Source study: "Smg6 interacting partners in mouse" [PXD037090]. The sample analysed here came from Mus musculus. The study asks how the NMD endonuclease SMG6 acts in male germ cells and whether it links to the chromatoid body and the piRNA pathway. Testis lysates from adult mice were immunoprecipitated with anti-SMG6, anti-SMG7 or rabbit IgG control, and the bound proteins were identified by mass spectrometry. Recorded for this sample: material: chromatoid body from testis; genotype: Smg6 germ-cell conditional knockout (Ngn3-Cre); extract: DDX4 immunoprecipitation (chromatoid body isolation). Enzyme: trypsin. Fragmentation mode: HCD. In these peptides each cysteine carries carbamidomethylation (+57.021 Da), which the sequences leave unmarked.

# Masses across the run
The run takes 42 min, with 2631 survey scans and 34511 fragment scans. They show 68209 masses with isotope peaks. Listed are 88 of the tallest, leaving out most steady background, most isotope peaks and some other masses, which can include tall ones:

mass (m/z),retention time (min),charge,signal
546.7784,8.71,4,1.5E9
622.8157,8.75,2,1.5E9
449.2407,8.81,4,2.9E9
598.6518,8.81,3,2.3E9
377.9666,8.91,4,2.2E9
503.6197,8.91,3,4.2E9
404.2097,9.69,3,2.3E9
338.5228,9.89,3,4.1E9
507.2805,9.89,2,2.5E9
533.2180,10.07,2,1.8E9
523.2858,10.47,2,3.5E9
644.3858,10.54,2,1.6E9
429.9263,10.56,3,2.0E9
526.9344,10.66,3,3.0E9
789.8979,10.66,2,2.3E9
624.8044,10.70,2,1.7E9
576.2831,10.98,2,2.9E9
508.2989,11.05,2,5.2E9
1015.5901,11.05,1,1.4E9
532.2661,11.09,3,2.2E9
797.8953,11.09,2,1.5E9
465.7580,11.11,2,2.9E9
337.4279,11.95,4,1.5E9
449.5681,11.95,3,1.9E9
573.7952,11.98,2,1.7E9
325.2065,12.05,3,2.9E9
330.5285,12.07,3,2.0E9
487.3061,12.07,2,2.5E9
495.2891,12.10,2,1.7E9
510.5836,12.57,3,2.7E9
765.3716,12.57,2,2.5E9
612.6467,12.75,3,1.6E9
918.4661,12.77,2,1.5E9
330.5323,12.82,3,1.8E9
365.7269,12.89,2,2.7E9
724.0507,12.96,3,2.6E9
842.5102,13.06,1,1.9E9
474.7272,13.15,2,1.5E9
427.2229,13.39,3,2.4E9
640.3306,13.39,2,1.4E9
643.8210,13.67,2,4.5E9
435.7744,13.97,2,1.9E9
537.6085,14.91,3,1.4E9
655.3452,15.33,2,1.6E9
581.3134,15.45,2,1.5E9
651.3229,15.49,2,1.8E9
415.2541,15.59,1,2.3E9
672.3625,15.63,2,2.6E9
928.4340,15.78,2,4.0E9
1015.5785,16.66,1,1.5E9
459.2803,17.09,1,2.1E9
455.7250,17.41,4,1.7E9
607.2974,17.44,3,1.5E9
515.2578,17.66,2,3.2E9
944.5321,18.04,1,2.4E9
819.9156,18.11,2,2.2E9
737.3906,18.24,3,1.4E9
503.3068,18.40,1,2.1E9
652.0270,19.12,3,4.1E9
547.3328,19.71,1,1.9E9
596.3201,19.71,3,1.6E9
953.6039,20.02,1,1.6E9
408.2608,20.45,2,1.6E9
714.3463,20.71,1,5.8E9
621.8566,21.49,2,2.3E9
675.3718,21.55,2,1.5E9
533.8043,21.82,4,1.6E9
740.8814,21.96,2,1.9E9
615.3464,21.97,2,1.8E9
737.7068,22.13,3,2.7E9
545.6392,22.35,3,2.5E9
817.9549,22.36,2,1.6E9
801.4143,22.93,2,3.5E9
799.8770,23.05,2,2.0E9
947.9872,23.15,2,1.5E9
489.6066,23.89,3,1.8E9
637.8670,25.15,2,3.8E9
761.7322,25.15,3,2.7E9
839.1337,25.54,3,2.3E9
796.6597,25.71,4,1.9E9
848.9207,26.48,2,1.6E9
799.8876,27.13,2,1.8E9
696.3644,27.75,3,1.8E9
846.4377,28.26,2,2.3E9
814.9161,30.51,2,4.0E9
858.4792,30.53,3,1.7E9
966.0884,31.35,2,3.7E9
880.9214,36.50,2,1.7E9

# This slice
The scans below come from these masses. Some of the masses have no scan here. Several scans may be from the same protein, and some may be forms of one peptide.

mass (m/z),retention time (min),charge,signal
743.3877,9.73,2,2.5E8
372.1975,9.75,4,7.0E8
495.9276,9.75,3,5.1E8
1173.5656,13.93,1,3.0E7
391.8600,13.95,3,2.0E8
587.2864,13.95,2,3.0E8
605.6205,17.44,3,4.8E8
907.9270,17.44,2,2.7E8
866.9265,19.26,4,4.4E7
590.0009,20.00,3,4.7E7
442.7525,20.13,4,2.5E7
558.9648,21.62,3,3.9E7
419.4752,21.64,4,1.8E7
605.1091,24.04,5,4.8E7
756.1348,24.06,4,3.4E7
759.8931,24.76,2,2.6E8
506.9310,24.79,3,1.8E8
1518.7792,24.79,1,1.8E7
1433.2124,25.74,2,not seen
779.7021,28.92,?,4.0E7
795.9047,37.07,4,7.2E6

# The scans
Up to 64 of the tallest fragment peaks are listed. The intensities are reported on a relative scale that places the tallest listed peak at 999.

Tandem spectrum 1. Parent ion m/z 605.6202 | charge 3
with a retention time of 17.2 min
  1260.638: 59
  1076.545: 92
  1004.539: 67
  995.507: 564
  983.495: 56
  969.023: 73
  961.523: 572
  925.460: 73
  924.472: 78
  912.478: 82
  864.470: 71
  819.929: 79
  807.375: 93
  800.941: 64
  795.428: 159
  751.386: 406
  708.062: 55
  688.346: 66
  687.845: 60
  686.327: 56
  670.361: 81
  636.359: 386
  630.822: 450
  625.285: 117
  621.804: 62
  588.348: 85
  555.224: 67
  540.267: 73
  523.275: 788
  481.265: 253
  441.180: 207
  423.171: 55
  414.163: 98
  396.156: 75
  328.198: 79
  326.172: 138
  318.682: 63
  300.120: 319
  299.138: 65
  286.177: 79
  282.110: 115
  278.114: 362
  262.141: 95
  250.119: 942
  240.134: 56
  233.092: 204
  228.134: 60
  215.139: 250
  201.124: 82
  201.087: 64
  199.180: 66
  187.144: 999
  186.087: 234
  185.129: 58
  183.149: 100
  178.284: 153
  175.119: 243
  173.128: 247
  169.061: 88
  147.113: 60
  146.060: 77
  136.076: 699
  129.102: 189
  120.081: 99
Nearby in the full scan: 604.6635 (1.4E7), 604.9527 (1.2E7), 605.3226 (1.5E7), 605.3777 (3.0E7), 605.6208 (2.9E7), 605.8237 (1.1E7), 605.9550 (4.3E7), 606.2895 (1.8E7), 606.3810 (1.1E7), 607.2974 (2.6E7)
Rank 1: NYYNPSDPIDIPNHR
Confidence: firm
Not ruled out: none found
Source protein: Piwi-like protein 1 (Piwil1, Q9JMB7)
What each peak is:
  1260.638: 59 "y11"
  1076.545: 92 "y9"
  1004.539: 67 "unknown"
  995.507: 564 "unknown"
  983.495: 56 "unknown"
  969.023: 73 "unknown"
  961.523: 572 "y8"
  925.460: 73 "unknown"
  924.472: 78 "unknown"
  912.478: 82 "unknown"
  864.470: 71 "y7"
  819.929: 79 "unknown"
  807.375: 93 "unknown"
  800.941: 64 "unknown"
  795.428: 159 "unknown"
  751.386: 406 "y6"
  708.062: 55 "unknown"
  688.346: 66 "y12^2+i"
  687.845: 60 "y12^2"
  686.327: 56 "unknown"
  670.361: 81 "unknown"
  636.359: 386 "y5"
  630.822: 450 "y11^2"
  625.285: 117 "internal PSDPID"
  621.804: 62 "unknown"
  588.348: 85 "unknown"
  555.224: 67 "b4"
  540.267: 73 "unknown"
  523.275: 788 "y4"
  481.265: 253 "y8^2"
  441.180: 207 "b3"
  423.171: 55 "b3-H2O"
  414.163: 98 "internal NPSD"
  396.156: 75 "unknown"
  328.198: 79 "unknown"
  326.172: 138 "internal DPI"
  318.682: 63 "y5^2"
  300.120: 319 "internal PSD"
  299.138: 65 "internal NPS"
  286.177: 79 "unknown"
  282.110: 115 "internal PSD-H2O"
  278.114: 362 "b2"
  262.141: 95 "y4^2"
  250.119: 942 "a2"
  240.134: 56 "unknown"
  233.092: 204 "unknown"
  228.134: 60 "unknown"
  215.139: 250 "unknown"
  201.124: 82 "unknown"
  201.087: 64 "unknown"
  199.180: 66 "unknown"
  187.144: 999 "unknown"
  186.087: 234 "unknown"
  185.129: 58 "unknown"
  183.149: 100 "unknown"
  178.284: 153 "unknown"
  175.119: 243 "y1"
  173.128: 247 "unknown"
  169.061: 88 "unknown"
  147.113: 60 "unknown"
  146.060: 77 "unknown"
  136.076: 699 "imm(Y)"
  129.102: 189 "unknown"
  120.081: 99 "unknown"

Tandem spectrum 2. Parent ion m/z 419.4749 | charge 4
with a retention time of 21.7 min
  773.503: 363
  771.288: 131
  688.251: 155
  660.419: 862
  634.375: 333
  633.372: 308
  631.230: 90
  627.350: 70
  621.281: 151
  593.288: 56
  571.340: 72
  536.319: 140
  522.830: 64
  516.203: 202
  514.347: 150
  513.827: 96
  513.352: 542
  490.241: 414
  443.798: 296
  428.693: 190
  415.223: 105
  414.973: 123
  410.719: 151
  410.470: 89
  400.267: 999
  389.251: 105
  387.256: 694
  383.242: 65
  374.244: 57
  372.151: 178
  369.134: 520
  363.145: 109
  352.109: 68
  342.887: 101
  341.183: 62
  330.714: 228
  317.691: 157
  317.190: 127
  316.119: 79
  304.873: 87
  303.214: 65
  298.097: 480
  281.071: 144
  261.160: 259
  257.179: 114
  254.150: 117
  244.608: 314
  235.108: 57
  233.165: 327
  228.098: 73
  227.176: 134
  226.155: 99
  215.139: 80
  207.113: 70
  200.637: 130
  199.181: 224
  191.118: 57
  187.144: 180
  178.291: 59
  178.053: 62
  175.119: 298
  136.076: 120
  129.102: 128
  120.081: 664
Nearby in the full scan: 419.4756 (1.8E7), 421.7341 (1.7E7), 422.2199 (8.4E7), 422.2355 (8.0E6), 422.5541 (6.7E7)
Rank 1: CHAFDGTILFLPKR
Confidence: firm
Not ruled out: none found
Source protein: Piwi-like protein 1 (Piwil1, Q9JMB7)
What each peak is:
  773.503: 363 "y6"
  771.288: 131 "b7-H2O"
  688.251: 155 "b6"
  660.419: 862 "y5"
  634.375: 333 "unknown"
  633.372: 308 "unknown"
  631.230: 90 "b5"
  627.350: 70 "unknown"
  621.281: 151 "unknown"
  593.288: 56 "unknown"
  571.340: 72 "y10-H2O^2"
  536.319: 140 "unknown"
  522.830: 64 "y9^2"
  516.203: 202 "b4"
  514.347: 150 "unknown"
  513.827: 96 "y9-H2O^2"
  513.352: 542 "y4"
  490.241: 414 "unknown"
  443.798: 296 "y7^2"
  428.693: 190 "unknown"
  415.223: 105 "precursor-NH3^4"
  414.973: 123 "precursor-H2O^4"
  410.719: 151 "unknown"
  410.470: 89 "unknown"
  400.267: 999 "y3"
  389.251: 105 "unknown"
  387.256: 694 "y6^2"
  383.242: 65 "y3-NH3"
  374.244: 57 "internal ILF"
  372.151: 178 "unknown"
  369.134: 520 "b3"
  363.145: 109 "unknown"
  352.109: 68 "unknown"
  342.887: 101 "unknown"
  341.183: 62 "unknown"
  330.714: 228 "y5^2"
  317.691: 157 "unknown"
  317.190: 127 "unknown"
  316.119: 79 "b5^2"
  304.873: 87 "unknown"
  303.214: 65 "y2"
  298.097: 480 "b2"
  281.071: 144 "unknown"
  261.160: 259 "internal LF"
  257.179: 114 "y4^2"
  254.150: 117 "unknown"
  244.608: 314 "unknown"
  235.108: 57 "unknown"
  233.165: 327 "internal LF-CO"
  228.098: 73 "unknown"
  227.176: 134 "internal IL"
  226.155: 99 "internal PK"
  215.139: 80 "internal TI"
  207.113: 70 "unknown"
  200.637: 130 "y3^2"
  199.181: 224 "internal IL-CO"
  191.118: 57 "unknown"
  187.144: 180 "internal TI-CO"
  178.291: 59 "unknown"
  178.053: 62 "unknown"
  175.119: 298 "y1"
  136.076: 120 "unknown"
  129.102: 128 "unknown"
  120.081: 664 "imm(F)"
Probable co-eluting peptide: RFDAMPFTLR (3+, m/z 418.55): y3 389.251, b4 490.241, y4 536.319, b5 621.281, y5 633.372

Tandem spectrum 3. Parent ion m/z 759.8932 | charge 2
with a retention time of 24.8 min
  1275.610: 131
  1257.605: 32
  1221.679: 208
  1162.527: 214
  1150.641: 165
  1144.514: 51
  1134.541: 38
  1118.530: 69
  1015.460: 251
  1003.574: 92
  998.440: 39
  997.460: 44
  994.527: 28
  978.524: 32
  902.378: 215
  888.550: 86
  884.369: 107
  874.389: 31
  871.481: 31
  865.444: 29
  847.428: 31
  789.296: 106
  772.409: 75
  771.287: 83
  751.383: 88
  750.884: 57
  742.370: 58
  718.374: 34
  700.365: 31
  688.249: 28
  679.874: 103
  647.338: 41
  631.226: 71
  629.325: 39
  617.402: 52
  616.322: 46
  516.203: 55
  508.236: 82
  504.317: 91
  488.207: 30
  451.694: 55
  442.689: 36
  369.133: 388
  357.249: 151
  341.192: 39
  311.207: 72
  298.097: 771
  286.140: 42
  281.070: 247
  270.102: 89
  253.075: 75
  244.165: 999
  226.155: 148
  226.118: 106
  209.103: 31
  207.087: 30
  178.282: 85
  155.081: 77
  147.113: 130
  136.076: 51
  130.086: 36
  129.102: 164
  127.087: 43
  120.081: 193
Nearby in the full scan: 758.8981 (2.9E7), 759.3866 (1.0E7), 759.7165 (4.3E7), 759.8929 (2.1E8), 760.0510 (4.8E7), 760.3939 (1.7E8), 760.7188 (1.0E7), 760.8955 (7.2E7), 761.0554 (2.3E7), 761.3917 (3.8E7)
Against scan 2, the neutral mass is about 156.10 Da lighter. Shared peaks include that scan's b2, b3, b4, b5 and b6. Shifted by that mass: scan 2's y2 to 147.113 (y1 here), y3 to 244.165 (y2 here), y4 to 357.249 (y3 here), y5 to 504.317 (y4 here), y6 to 617.402 (y5 here).
Rank 1: CHAFDGTILFLPK
Confidence: firm
Not ruled out: none found
Source protein: Piwi-like protein 1 (Piwil1, Q9JMB7)
What each peak is:
  1275.610: 131 "b11"
  1257.605: 32 "b11-H2O"
  1221.679: 208 "y11"
  1162.527: 214 "b10"
  1150.641: 165 "y10"
  1144.514: 51 "b10-H2O"
  1134.541: 38 "a10"
  1118.530: 69 "unknown"
  1015.460: 251 "b9"
  1003.574: 92 "y9"
  998.440: 39 "unknown"
  997.460: 44 "b9-H2O"
  994.527: 28 "unknown"
  978.524: 32 "unknown"
  902.378: 215 "b8"
  888.550: 86 "y8"
  884.369: 107 "b8-H2O"
  874.389: 31 "a8"
  871.481: 31 "unknown"
  865.444: 29 "unknown"
  847.428: 31 "unknown"
  789.296: 106 "b7"
  772.409: 75 "unknown"
  771.287: 83 "b7-H2O"
  751.383: 88 "precursor-NH3^2"
  750.884: 57 "precursor-H2O^2"
  742.370: 58 "unknown"
  718.374: 34 "unknown"
  700.365: 31 "unknown"
  688.249: 28 "b6"
  679.874: 103 "y12^2"
  647.338: 41 "unknown"
  631.226: 71 "b5"
  629.325: 39 "unknown"
  617.402: 52 "y5"
  616.322: 46 "unknown"
  516.203: 55 "b4"
  508.236: 82 "b9^2"
  504.317: 91 "y4"
  488.207: 30 "a4"
  451.694: 55 "b8^2"
  442.689: 36 "b8-H2O^2"
  369.133: 388 "b3"
  357.249: 151 "y3"
  341.192: 39 "unknown"
  311.207: 72 "unknown"
  298.097: 771 "b2"
  286.140: 42 "unknown"
  281.070: 247 "unknown"
  270.102: 89 "a2"
  253.075: 75 "unknown"
  244.165: 999 "y2"
  226.155: 148 "y2-H2O"
  226.118: 106 "unknown"
  209.103: 31 "internal HA"
  207.087: 30 "unknown"
  178.282: 85 "unknown"
  155.081: 77 "unknown"
  147.113: 130 "y1"
  136.076: 51 "unknown"
  130.086: 36 "y1-NH3"
  129.102: 164 "y1-H2O"
  127.087: 43 "unknown"
  120.081: 193 "imm(F)"
Probable co-eluting peptide: GPAIGIDLGTTYSCVGVFQHGK (3+, m/z 759.72): b2 155.081, b3 226.118, y3 341.192, y5 616.322, y7 772.409, y8 871.481, y10 1118.530

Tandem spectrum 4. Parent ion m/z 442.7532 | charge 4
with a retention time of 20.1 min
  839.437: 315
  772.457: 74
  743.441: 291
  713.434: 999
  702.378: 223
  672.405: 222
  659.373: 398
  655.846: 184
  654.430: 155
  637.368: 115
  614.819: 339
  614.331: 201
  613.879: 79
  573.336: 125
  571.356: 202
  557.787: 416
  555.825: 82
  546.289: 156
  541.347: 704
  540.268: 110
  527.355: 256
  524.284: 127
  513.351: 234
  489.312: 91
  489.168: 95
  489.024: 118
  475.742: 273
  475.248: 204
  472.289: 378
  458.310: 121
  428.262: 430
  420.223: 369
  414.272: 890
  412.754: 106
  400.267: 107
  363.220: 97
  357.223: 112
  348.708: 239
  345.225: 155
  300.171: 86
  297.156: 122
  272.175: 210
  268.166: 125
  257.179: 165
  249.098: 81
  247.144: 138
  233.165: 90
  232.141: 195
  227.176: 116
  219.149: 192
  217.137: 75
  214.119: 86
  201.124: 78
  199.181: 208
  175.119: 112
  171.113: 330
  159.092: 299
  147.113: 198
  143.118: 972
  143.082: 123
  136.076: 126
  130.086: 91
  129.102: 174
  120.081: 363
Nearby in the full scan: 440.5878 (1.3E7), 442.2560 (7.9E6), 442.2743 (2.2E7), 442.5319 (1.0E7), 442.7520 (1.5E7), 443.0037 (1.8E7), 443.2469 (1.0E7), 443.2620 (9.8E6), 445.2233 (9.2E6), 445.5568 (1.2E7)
Rank 1: LRSALLFQHEDLIGR
Confidence: firm
Not ruled out: none found
Source protein: Piwi-like protein 1 (Piwil1, Q9JMB7)
What each peak is:
  839.437: 315 "y7"
  772.457: 74 "unknown"
  743.441: 291 "unknown"
  713.434: 999 "unknown"
  702.378: 223 "y6"
  672.405: 222 "unknown"
  659.373: 398 "unknown"
  655.846: 184 "b11^2"
  654.430: 155 "b6"
  637.368: 115 "unknown"
  614.819: 339 "unknown"
  614.331: 201 "y10^2"
  613.879: 79 "unknown"
  573.336: 125 "y5"
  571.356: 202 "unknown"
  557.787: 416 "y9^2"
  555.825: 82 "unknown"
  546.289: 156 "unknown"
  541.347: 704 "b5"
  540.268: 110 "unknown"
  527.355: 256 "unknown"
  524.284: 127 "unknown"
  513.351: 234 "a5"
  489.312: 91 "unknown"
  489.168: 95 "unknown"
  489.024: 118 "unknown"
  475.742: 273 "y8-NH3^2"
  475.248: 204 "y8-H2O^2"
  472.289: 378 "unknown"
  458.310: 121 "y4"
  428.262: 430 "b4"
  420.223: 369 "y7^2"
  414.272: 890 "unknown"
  412.754: 106 "unknown"
  400.267: 107 "a4"
  363.220: 97 "unknown"
  357.223: 112 "b3"
  348.708: 239 "unknown"
  345.225: 155 "y3"
  300.171: 86 "unknown"
  297.156: 122 "unknown"
  272.175: 210 "unknown"
  268.166: 125 "unknown"
  257.179: 165 "unknown"
  249.098: 81 "unknown"
  247.144: 138 "unknown"
  233.165: 90 "unknown"
  232.141: 195 "y2"
  227.176: 116 "unknown"
  219.149: 192 "unknown"
  217.137: 75 "unknown"
  214.119: 86 "unknown"
  201.124: 78 "unknown"
  199.181: 208 "unknown"
  175.119: 112 "y1"
  171.113: 330 "unknown"
  159.092: 299 "unknown"
  147.113: 198 "unknown"
  143.118: 972 "unknown"
  143.082: 123 "unknown"
  136.076: 126 "unknown"
  130.086: 91 "unknown"
  129.102: 174 "unknown"
  120.081: 363 "imm(F)"

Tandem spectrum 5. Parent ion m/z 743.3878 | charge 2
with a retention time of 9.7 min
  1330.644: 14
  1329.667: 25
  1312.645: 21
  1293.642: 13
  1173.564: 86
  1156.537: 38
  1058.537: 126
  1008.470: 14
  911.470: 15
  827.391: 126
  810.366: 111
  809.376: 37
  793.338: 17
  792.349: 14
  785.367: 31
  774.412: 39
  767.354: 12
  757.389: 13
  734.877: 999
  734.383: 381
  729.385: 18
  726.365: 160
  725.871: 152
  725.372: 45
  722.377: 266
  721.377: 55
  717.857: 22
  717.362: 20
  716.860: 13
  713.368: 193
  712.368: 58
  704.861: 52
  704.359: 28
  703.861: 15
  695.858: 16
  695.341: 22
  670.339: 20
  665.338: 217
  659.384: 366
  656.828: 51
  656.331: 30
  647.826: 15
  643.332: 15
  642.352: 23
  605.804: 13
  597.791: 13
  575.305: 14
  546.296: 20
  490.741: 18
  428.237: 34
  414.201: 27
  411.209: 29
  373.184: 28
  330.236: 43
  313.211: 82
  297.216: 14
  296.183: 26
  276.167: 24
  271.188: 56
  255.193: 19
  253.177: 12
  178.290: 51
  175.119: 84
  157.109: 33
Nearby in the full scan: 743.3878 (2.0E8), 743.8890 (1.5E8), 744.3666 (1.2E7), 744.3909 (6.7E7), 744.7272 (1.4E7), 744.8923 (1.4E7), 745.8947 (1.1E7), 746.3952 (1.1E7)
Rank 1: RRDFHDLGVNTR
Confidence: firm
Not ruled out: none found
Source protein: Piwi-like protein 1 (Piwil1, Q9JMB7)
What each peak is:
  1330.644: 14 "unknown"
  1329.667: 25 "y11"
  1312.645: 21 "y11-NH3"
  1293.642: 13 "b11-H2O"
  1173.564: 86 "y10"
  1156.537: 38 "y10-NH3"
  1058.537: 126 "y9"
  1008.470: 14 "unknown"
  911.470: 15 "y8"
  827.391: 126 "b6"
  810.366: 111 "b6-NH3"
  809.376: 37 "b6-H2O"
  793.338: 17 "unknown"
  792.349: 14 "unknown"
  785.367: 31 "unknown"
  774.412: 39 "y7"
  767.354: 12 "unknown"
  757.389: 13 "y7-NH3"
  734.877: 999 "precursor-NH3^2"
  734.383: 381 "precursor-H2O^2"
  729.385: 18 "unknown"
  726.365: 160 "unknown"
  725.871: 152 "unknown"
  725.372: 45 "unknown"
  722.377: 266 "unknown"
  721.377: 55 "unknown"
  717.857: 22 "unknown"
  717.362: 20 "unknown"
  716.860: 13 "unknown"
  713.368: 193 "unknown"
  712.368: 58 "b5"
  704.861: 52 "unknown"
  704.359: 28 "unknown"
  703.861: 15 "unknown"
  695.858: 16 "unknown"
  695.341: 22 "b5-NH3"
  670.339: 20 "unknown"
  665.338: 217 "y11^2"
  659.384: 366 "y6"
  656.828: 51 "y11-NH3^2"
  656.331: 30 "b11^2"
  647.826: 15 "unknown"
  643.332: 15 "unknown"
  642.352: 23 "y6-NH3"
  605.804: 13 "b10^2"
  597.791: 13 "unknown"
  575.305: 14 "b4"
  546.296: 20 "y5"
  490.741: 18 "b8-NH3^2"
  428.237: 34 "b3"
  414.201: 27 "b6^2"
  411.209: 29 "b3-NH3"
  373.184: 28 "y3-NH3"
  330.236: 43 "unknown"
  313.211: 82 "b2"
  297.216: 14 "unknown"
  296.183: 26 "b2-NH3"
  276.167: 24 "y2"
  271.188: 56 "unknown"
  255.193: 19 "unknown"
  253.177: 12 "unknown"
  178.290: 51 "unknown"
  175.119: 84 "y1"
  157.109: 33 "y1-H2O"

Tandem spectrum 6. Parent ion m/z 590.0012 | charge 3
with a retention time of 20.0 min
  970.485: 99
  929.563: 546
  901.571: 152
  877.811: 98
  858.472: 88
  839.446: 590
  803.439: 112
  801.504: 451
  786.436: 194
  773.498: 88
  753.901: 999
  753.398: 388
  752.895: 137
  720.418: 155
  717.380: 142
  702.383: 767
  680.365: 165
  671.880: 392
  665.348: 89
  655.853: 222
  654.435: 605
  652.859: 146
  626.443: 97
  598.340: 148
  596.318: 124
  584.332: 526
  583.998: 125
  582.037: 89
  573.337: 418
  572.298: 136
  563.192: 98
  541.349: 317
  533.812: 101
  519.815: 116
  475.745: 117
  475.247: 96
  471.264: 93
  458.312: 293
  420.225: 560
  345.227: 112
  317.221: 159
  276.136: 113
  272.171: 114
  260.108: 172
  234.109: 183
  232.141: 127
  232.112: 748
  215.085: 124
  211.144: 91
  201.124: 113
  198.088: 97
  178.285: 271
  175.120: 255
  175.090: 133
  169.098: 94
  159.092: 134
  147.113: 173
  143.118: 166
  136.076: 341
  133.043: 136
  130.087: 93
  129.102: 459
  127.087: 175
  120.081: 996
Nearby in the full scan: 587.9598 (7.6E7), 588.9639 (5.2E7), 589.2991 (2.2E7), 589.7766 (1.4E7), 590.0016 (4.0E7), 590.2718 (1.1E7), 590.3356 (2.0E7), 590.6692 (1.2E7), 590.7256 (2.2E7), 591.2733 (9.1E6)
The same neutral mass as scan 4, at another charge and at about the same time. Recurring here: that scan's y1, y2, y3, y4, y5, y6, y7 and y7^2.
Rank 1: LRSALLFQHEDLIGR
Confidence: firm
Not ruled out: none found
Source protein: Piwi-like protein 1 (Piwil1, Q9JMB7)
What each peak is:
  970.485: 99 "unknown"
  929.563: 546 "b8"
  901.571: 152 "a8"
  877.811: 98 "unknown"
  858.472: 88 "unknown"
  839.446: 590 "y7"
  803.439: 112 "unknown"
  801.504: 451 "b7"
  786.436: 194 "unknown"
  773.498: 88 "unknown"
  753.901: 999 "unknown"
  753.398: 388 "unknown"
  752.895: 137 "unknown"
  720.418: 155 "unknown"
  717.380: 142 "unknown"
  702.383: 767 "y6"
  680.365: 165 "unknown"
  671.880: 392 "unknown"
  665.348: 89 "unknown"
  655.853: 222 "b11^2"
  654.435: 605 "b6"
  652.859: 146 "unknown"
  626.443: 97 "a6"
  598.340: 148 "b10^2"
  596.318: 124 "unknown"
  584.332: 526 "precursor-NH3^3"
  583.998: 125 "precursor-H2O^3"
  582.037: 89 "unknown"
  573.337: 418 "y5"
  572.298: 136 "unknown"
  563.192: 98 "unknown"
  541.349: 317 "b5"
  533.812: 101 "b9^2"
  519.815: 116 "unknown"
  475.745: 117 "y8-NH3^2"
  475.247: 96 "y8-H2O^2"
  471.264: 93 "y12^3"
  458.312: 293 "y4"
  420.225: 560 "y7^2"
  345.227: 112 "y3"
  317.221: 159 "unknown"
  276.136: 113 "internal FQ"
  272.171: 114 "unknown"
  260.108: 172 "unknown"
  234.109: 183 "unknown"
  232.141: 127 "y2"
  232.112: 748 "unknown"
  215.085: 124 "unknown"
  211.144: 91 "unknown"
  201.124: 113 "unknown"
  198.088: 97 "unknown"
  178.285: 271 "unknown"
  175.120: 255 "y1"
  175.090: 133 "unknown"
  169.098: 94 "unknown"
  159.092: 134 "unknown"
  147.113: 173 "unknown"
  143.118: 166 "unknown"
  136.076: 341 "unknown"
  133.043: 136 "unknown"
  130.087: 93 "unknown"
  129.102: 459 "unknown"
  127.087: 175 "b2-NH3^2"
  120.081: 996 "imm(F)"

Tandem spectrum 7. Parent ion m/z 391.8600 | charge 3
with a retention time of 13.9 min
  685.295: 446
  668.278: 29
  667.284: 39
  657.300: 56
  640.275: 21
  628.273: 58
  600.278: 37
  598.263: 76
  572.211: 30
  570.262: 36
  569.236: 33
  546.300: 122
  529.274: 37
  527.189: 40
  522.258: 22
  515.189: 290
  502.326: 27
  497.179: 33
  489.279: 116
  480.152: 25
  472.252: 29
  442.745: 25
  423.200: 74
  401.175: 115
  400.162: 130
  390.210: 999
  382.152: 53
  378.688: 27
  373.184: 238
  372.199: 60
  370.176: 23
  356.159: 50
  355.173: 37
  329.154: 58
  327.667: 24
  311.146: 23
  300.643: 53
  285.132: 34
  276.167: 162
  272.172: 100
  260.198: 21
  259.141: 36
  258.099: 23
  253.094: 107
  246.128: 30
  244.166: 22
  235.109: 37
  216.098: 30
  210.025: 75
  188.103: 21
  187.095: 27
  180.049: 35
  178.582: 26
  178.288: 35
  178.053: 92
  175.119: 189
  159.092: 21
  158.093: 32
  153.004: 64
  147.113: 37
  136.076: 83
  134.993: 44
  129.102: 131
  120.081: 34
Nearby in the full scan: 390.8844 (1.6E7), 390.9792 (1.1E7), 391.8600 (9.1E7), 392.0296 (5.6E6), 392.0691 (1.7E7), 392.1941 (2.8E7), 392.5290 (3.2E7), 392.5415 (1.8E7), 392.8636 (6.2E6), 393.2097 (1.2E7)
Compared with scan 5, this peptide measures about 312.20 Da lighter. The peaks in common include scan 5's y1, y2 and y5. Moved by the same mass, divided by the ion's charge: scan 5's b5 to 400.162 (b3 here), b6 to 515.189 (b4 here), b6^2 to 258.099 (b4^2 here).
Rank 1: DFHDLGVNTR
Confidence: firm
Not ruled out: none found
Source protein: Piwi-like protein 1 (Piwil1, Q9JMB7)
What each peak is:
  685.295: 446 "b6"
  668.278: 29 "unknown"
  667.284: 39 "b6-H2O"
  657.300: 56 "a6"
  640.275: 21 "unknown"
  628.273: 58 "b5"
  600.278: 37 "a5"
  598.263: 76 "unknown"
  572.211: 30 "unknown"
  570.262: 36 "unknown"
  569.236: 33 "unknown"
  546.300: 122 "y5"
  529.274: 37 "y5-NH3"
  527.189: 40 "unknown"
  522.258: 22 "unknown"
  515.189: 290 "b4"
  502.326: 27 "unknown"
  497.179: 33 "b4-H2O"
  489.279: 116 "y4"
  480.152: 25 "unknown"
  472.252: 29 "y4-NH3"
  442.745: 25 "unknown"
  423.200: 74 "internal HDLG"
  401.175: 115 "unknown"
  400.162: 130 "b3"
  390.210: 999 "y3"
  382.152: 53 "b3-H2O"
  378.688: 27 "unknown"
  373.184: 238 "y3-NH3"
  372.199: 60 "y3-H2O"
  370.176: 23 "unknown"
  356.159: 50 "unknown"
  355.173: 37 "unknown"
  329.154: 58 "unknown"
  327.667: 24 "unknown"
  311.146: 23 "unknown"
  300.643: 53 "unknown"
  285.132: 34 "internal FH"
  276.167: 162 "y2"
  272.172: 100 "unknown"
  260.198: 21 "unknown"
  259.141: 36 "y2-NH3"
  258.099: 23 "b4^2"
  253.094: 107 "internal HD"
  246.128: 30 "unknown"
  244.166: 22 "unknown"
  235.109: 37 "a2"
  216.098: 30 "internal NT"
  210.025: 75 "unknown"
  188.103: 21 "internal NT-CO"
  187.095: 27 "y3-NH3^2"
  180.049: 35 "unknown"
  178.582: 26 "unknown"
  178.288: 35 "unknown"
  178.053: 92 "unknown"
  175.119: 189 "y1"
  159.092: 21 "unknown"
  158.093: 32 "y1-NH3"
  153.004: 64 "unknown"
  147.113: 37 "unknown"
  136.076: 83 "unknown"
  134.993: 44 "unknown"
  129.102: 131 "unknown"
  120.081: 34 "imm(F)"

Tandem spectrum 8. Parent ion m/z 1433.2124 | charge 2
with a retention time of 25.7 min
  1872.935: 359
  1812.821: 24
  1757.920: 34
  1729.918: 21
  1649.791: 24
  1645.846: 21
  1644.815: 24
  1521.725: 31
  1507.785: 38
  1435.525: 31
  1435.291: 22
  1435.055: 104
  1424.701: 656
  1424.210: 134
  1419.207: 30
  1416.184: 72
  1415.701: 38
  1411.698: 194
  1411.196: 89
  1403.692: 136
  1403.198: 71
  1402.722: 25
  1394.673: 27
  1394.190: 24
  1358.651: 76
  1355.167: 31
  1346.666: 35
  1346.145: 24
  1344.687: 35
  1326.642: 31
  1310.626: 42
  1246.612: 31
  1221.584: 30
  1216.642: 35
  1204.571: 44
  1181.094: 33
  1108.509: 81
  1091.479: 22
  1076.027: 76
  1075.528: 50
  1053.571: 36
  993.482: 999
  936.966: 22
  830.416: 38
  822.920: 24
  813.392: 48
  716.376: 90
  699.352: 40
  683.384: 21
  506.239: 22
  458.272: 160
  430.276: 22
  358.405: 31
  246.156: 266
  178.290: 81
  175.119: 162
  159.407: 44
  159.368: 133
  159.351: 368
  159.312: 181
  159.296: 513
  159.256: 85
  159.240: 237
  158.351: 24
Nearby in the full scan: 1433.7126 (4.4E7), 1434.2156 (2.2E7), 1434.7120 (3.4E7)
Rank 1: LTSRPQWALYQYHIDYNPLMEAR
Confidence: firm
Not ruled out: none found
Source protein: Piwi-like protein 1 (Piwil1, Q9JMB7)
What each peak is:
  1872.935: 359 "b15"
  1812.821: 24 "y14"
  1757.920: 34 "b14"
  1729.918: 21 "a14"
  1649.791: 24 "y13"
  1645.846: 21 "unknown"
  1644.815: 24 "b13"
  1521.725: 31 "y12"
  1507.785: 38 "b12"
  1435.525: 31 "unknown"
  1435.291: 22 "unknown"
  1435.055: 104 "unknown"
  1424.701: 656 "precursor-NH3^2"
  1424.210: 134 "precursor-H2O^2"
  1419.207: 30 "unknown"
  1416.184: 72 "unknown"
  1415.701: 38 "unknown"
  1411.698: 194 "unknown"
  1411.196: 89 "unknown"
  1403.692: 136 "unknown"
  1403.198: 71 "unknown"
  1402.722: 25 "unknown"
  1394.673: 27 "unknown"
  1394.190: 24 "unknown"
  1358.651: 76 "y11"
  1355.167: 31 "unknown"
  1346.666: 35 "unknown"
  1346.145: 24 "b22^2"
  1344.687: 35 "b11"
  1326.642: 31 "unknown"
  1310.626: 42 "b21^2"
  1246.612: 31 "unknown"
  1221.584: 30 "y10"
  1216.642: 35 "b10"
  1204.571: 44 "y19^2"
  1181.094: 33 "unknown"
  1108.509: 81 "y9"
  1091.479: 22 "y9-NH3"
  1076.027: 76 "b17^2+i"
  1075.528: 50 "b17^2"
  1053.571: 36 "b9"
  993.482: 999 "y8"
  936.966: 22 "b15^2"
  830.416: 38 "y7"
  822.920: 24 "b13^2"
  813.392: 48 "y7-NH3"
  716.376: 90 "y6"
  699.352: 40 "y6-NH3"
  683.384: 21 "b6"
  506.239: 22 "y4"
  458.272: 160 "b4"
  430.276: 22 "a4"
  358.405: 31 "unknown"
  246.156: 266 "y2"
  178.290: 81 "unknown"
  175.119: 162 "y1"
  159.407: 44 "unknown"
  159.368: 133 "unknown"
  159.351: 368 "unknown"
  159.312: 181 "unknown"
  159.296: 513 "unknown"
  159.256: 85 "unknown"
  159.240: 237 "unknown"
  158.351: 24 "unknown"

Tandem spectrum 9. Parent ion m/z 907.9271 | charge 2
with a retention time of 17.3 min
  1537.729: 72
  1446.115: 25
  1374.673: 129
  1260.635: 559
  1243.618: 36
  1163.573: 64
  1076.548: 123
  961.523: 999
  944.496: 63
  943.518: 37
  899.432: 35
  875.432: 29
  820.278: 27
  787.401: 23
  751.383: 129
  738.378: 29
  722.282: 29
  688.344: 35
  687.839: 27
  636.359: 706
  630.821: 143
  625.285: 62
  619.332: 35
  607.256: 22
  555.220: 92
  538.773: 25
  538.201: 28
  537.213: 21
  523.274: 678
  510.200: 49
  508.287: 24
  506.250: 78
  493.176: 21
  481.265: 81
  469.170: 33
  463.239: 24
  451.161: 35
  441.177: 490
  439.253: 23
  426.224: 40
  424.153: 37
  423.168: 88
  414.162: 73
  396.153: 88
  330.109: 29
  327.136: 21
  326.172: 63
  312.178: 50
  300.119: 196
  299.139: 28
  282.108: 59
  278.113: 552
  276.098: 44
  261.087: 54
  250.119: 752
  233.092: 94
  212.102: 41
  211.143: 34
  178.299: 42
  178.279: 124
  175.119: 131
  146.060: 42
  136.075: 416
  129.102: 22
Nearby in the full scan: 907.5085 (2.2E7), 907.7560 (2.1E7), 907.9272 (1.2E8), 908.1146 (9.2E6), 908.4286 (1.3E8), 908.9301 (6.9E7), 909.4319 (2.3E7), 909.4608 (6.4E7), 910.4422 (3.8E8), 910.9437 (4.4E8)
The same neutral mass as scan 1, in a different charge state and at about the same time. The peaks in common include that scan's y5, y6, y8, y8^2, y9, y11, y11^2 and y12^2.
Rank 1: NYYNPSDPIDIPNHR
Confidence: firm
Not ruled out: none found
Source protein: Piwi-like protein 1 (Piwil1, Q9JMB7)
What each peak is:
  1537.729: 72 "y13"
  1446.115: 25 "unknown"
  1374.673: 129 "y12"
  1260.635: 559 "y11"
  1243.618: 36 "y11-NH3"
  1163.573: 64 "y10"
  1076.548: 123 "y9"
  961.523: 999 "y8"
  944.496: 63 "y8-NH3"
  943.518: 37 "y8-H2O"
  899.432: 35 "unknown"
  875.432: 29 "unknown"
  820.278: 27 "unknown"
  787.401: 23 "unknown"
  751.383: 129 "y6"
  738.378: 29 "unknown"
  722.282: 29 "b6-NH3"
  688.344: 35 "y12^2+i"
  687.839: 27 "y12^2"
  636.359: 706 "y5"
  630.821: 143 "y11^2"
  625.285: 62 "internal PSDPID"
  619.332: 35 "y5-NH3"
  607.256: 22 "unknown"
  555.220: 92 "b4"
  538.773: 25 "y9^2"
  538.201: 28 "unknown"
  537.213: 21 "b4-H2O"
  523.274: 678 "y4"
  510.200: 49 "unknown"
  508.287: 24 "unknown"
  506.250: 78 "y4-NH3"
  493.176: 21 "unknown"
  481.265: 81 "y8^2"
  469.170: 33 "unknown"
  463.239: 24 "unknown"
  451.161: 35 "unknown"
  441.177: 490 "b3"
  439.253: 23 "internal PIDI"
  426.224: 40 "y3"
  424.153: 37 "b3-NH3"
  423.168: 88 "b3-H2O"
  414.162: 73 "internal NPSD"
  396.153: 88 "unknown"
  330.109: 29 "unknown"
  327.136: 21 "internal YY"
  326.172: 63 "internal DPI"
  312.178: 50 "y2"
  300.119: 196 "internal PSD"
  299.139: 28 "internal YY-CO"
  282.108: 59 "internal PSD-H2O"
  278.113: 552 "b2"
  276.098: 44 "unknown"
  261.087: 54 "b2-NH3"
  250.119: 752 "a2"
  233.092: 94 "unknown"
  212.102: 41 "internal NP"
  211.143: 34 "internal PI"
  178.299: 42 "unknown"
  178.279: 124 "unknown"
  175.119: 131 "y1"
  146.060: 42 "unknown"
  136.075: 416 "imm(Y)"
  129.102: 22 "unknown"

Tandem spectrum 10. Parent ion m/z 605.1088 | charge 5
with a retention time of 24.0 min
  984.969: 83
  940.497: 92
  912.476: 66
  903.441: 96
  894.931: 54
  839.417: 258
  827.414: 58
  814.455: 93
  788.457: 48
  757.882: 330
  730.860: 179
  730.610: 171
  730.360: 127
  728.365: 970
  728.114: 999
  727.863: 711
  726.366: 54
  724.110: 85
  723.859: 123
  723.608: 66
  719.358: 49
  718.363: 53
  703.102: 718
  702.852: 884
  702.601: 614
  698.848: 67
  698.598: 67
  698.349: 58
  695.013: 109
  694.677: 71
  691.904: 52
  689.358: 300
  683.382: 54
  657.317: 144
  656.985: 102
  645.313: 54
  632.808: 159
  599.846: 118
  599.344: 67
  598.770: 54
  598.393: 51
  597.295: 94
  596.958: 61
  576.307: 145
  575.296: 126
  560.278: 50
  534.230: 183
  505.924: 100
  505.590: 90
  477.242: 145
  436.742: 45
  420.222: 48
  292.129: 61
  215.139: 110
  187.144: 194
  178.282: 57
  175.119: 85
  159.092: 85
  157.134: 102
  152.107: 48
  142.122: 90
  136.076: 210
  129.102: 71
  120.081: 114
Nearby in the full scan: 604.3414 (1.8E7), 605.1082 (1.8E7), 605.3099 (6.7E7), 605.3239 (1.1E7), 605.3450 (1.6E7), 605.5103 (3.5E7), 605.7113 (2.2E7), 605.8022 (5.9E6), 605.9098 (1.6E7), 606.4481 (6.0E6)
Rank 1: LTSRPQWALYQYHIDYNPLMEARR
Confidence: firm
Not ruled out: none found
Source protein: Piwi-like protein 1 (Piwil1, Q9JMB7)
What each peak is:
  984.969: 83 "y15^2"
  940.497: 92 "b8"
  912.476: 66 "unknown"
  903.441: 96 "y14^2"
  894.931: 54 "y14-NH3^2"
  839.417: 258 "y13^2"
  827.414: 58 "unknown"
  814.455: 93 "unknown"
  788.457: 48 "unknown"
  757.882: 330 "y12^2"
  730.860: 179 "unknown"
  730.610: 171 "unknown"
  730.360: 127 "unknown"
  728.365: 970 "unknown"
  728.114: 999 "unknown"
  727.863: 711 "unknown"
  726.366: 54 "unknown"
  724.110: 85 "unknown"
  723.859: 123 "unknown"
  723.608: 66 "unknown"
  719.358: 49 "unknown"
  718.363: 53 "y17^3"
  703.102: 718 "unknown"
  702.852: 884 "unknown"
  702.601: 614 "unknown"
  698.848: 67 "unknown"
  698.598: 67 "unknown"
  698.349: 58 "unknown"
  695.013: 109 "y16^3+i"
  694.677: 71 "y16^3"
  691.904: 52 "unknown"
  689.358: 300 "y11^2"
  683.382: 54 "b6"
  657.317: 144 "y15^3+i"
  656.985: 102 "y15^3"
  645.313: 54 "y5-NH3"
  632.808: 159 "y10^2"
  599.846: 118 "unknown"
  599.344: 67 "unknown"
  598.770: 54 "unknown"
  598.393: 51 "unknown"
  597.295: 94 "unknown"
  596.958: 61 "unknown"
  576.307: 145 "unknown"
  575.296: 126 "y9^2"
  560.278: 50 "unknown"
  534.230: 183 "unknown"
  505.924: 100 "y12^3+i"
  505.590: 90 "y12^3"
  477.242: 145 "unknown"
  436.742: 45 "y7^2"
  420.222: 48 "unknown"
  292.129: 61 "unknown"
  215.139: 110 "b2"
  187.144: 194 "a2"
  178.282: 57 "unknown"
  175.119: 85 "y1"
  159.092: 85 "imm(W)"
  157.134: 102 "unknown"
  152.107: 48 "unknown"
  142.122: 90 "unknown"
  136.076: 210 "imm(Y)"
  129.102: 71 "unknown"
  120.081: 114 "unknown"

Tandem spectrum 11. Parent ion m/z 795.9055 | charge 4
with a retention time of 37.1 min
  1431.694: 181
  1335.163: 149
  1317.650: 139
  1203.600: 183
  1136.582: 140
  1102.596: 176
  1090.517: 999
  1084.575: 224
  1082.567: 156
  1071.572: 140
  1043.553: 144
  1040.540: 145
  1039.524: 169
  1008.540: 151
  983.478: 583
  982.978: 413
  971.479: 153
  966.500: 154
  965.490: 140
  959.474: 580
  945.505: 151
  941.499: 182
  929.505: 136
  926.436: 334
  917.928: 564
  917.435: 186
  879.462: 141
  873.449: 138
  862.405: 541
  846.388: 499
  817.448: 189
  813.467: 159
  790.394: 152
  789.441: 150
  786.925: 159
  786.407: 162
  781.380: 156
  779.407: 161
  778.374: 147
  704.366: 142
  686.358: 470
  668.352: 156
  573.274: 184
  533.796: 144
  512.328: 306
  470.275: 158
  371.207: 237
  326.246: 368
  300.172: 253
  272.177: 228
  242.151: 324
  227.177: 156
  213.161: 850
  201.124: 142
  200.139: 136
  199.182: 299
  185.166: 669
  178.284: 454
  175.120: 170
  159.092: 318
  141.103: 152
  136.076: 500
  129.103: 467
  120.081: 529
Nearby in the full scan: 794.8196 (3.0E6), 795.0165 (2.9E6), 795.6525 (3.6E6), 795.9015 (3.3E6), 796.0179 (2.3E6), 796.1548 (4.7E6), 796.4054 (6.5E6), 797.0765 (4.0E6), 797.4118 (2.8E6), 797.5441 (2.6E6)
Rank 1: LVIWPGFTTSILQYENNIMLCTDVSHK at M+1
Confidence: firm
Not ruled out: none found
Source protein: Piwi-like protein 1 (Piwil1, Q9JMB7)
What each peak is:
  1431.694: 181 "y12"
  1335.163: 149 "unknown"
  1317.650: 139 "y11"
  1203.600: 183 "y10"
  1136.582: 140 "unknown"
  1102.596: 176 "b10"
  1090.517: 999 "y9"
  1084.575: 224 "b10-H2O"
  1082.567: 156 "unknown"
  1071.572: 140 "unknown"
  1043.553: 144 "unknown"
  1040.540: 145 "unknown"
  1039.524: 169 "y17^2"
  1008.540: 151 "unknown"
  983.478: 583 "y16^2+i"
  982.978: 413 "y16^2"
  971.479: 153 "unknown"
  966.500: 154 "unknown"
  965.490: 140 "unknown"
  959.474: 580 "y8"
  945.505: 151 "unknown"
  941.499: 182 "unknown"
  929.505: 136 "unknown"
  926.436: 334 "y15^2"
  917.928: 564 "y15-NH3^2"
  917.435: 186 "y15-H2O^2"
  879.462: 141 "unknown"
  873.449: 138 "unknown"
  862.405: 541 "y14^2"
  846.388: 499 "y7"
  817.448: 189 "unknown"
  813.467: 159 "b7"
  790.394: 152 "unknown"
  789.441: 150 "unknown"
  786.925: 159 "unknown"
  786.407: 162 "unknown"
  781.380: 156 "unknown"
  779.407: 161 "unknown"
  778.374: 147 "unknown"
  704.366: 142 "unknown"
  686.358: 470 "y6"
  668.352: 156 "y6-H2O"
  573.274: 184 "unknown"
  533.796: 144 "unknown"
  512.328: 306 "b4"
  470.275: 158 "y4"
  371.207: 237 "y3"
  326.246: 368 "b3"
  300.172: 253 "internal IW"
  272.177: 228 "internal IW-CO"
  242.151: 324 "internal LQ"
  227.177: 156 "internal IL"
  213.161: 850 "b2"
  201.124: 142 "internal SI"
  200.139: 136 "unknown"
  199.182: 299 "internal IL-CO"
  185.166: 669 "a2"
  178.284: 454 "unknown"
  175.120: 170 "unknown"
  159.092: 318 "imm(W)"
  141.103: 152 "unknown"
  136.076: 500 "imm(Y)"
  129.103: 467 "y1-H2O"
  120.081: 529 "imm(F)"

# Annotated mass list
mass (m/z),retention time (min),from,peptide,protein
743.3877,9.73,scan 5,RRDFHDLGVNTR,Piwil1
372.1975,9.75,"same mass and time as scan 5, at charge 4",RRDFHDLGVNTR,Piwil1
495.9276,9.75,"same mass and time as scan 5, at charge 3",RRDFHDLGVNTR,Piwil1
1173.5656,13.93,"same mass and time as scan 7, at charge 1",DFHDLGVNTR,Piwil1
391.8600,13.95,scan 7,DFHDLGVNTR,Piwil1
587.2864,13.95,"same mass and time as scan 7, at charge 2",DFHDLGVNTR,Piwil1
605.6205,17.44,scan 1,NYYNPSDPIDIPNHR,Piwil1
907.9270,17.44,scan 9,NYYNPSDPIDIPNHR,Piwil1
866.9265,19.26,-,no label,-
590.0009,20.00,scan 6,LRSALLFQHEDLIGR,Piwil1
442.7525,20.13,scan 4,LRSALLFQHEDLIGR,Piwil1
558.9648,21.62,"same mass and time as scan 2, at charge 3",CHAFDGTILFLPKR,Piwil1
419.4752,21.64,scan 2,CHAFDGTILFLPKR,Piwil1
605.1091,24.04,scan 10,LTSRPQWALYQYHIDYNPLMEARR,Piwil1
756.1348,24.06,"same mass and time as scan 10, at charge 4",LTSRPQWALYQYHIDYNPLMEARR,Piwil1
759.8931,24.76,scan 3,CHAFDGTILFLPK,Piwil1
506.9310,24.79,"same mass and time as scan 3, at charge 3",CHAFDGTILFLPK,Piwil1
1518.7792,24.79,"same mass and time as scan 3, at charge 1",CHAFDGTILFLPK,Piwil1
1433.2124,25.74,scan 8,LTSRPQWALYQYHIDYNPLMEAR,Piwil1
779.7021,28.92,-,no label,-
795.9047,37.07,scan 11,LVIWPGFTTSILQYENNIMLCTDVSHK at M+1,Piwil1

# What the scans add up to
- Scans 1, 2, 3, 4, 5, 6, 7, 8, 9, 10 and 11: 9 peptides of Piwi-like protein 1 (Piwil1, Q9JMB7). These scans cover residues 84-95, 122-174 and 232-273 of its 862 residues.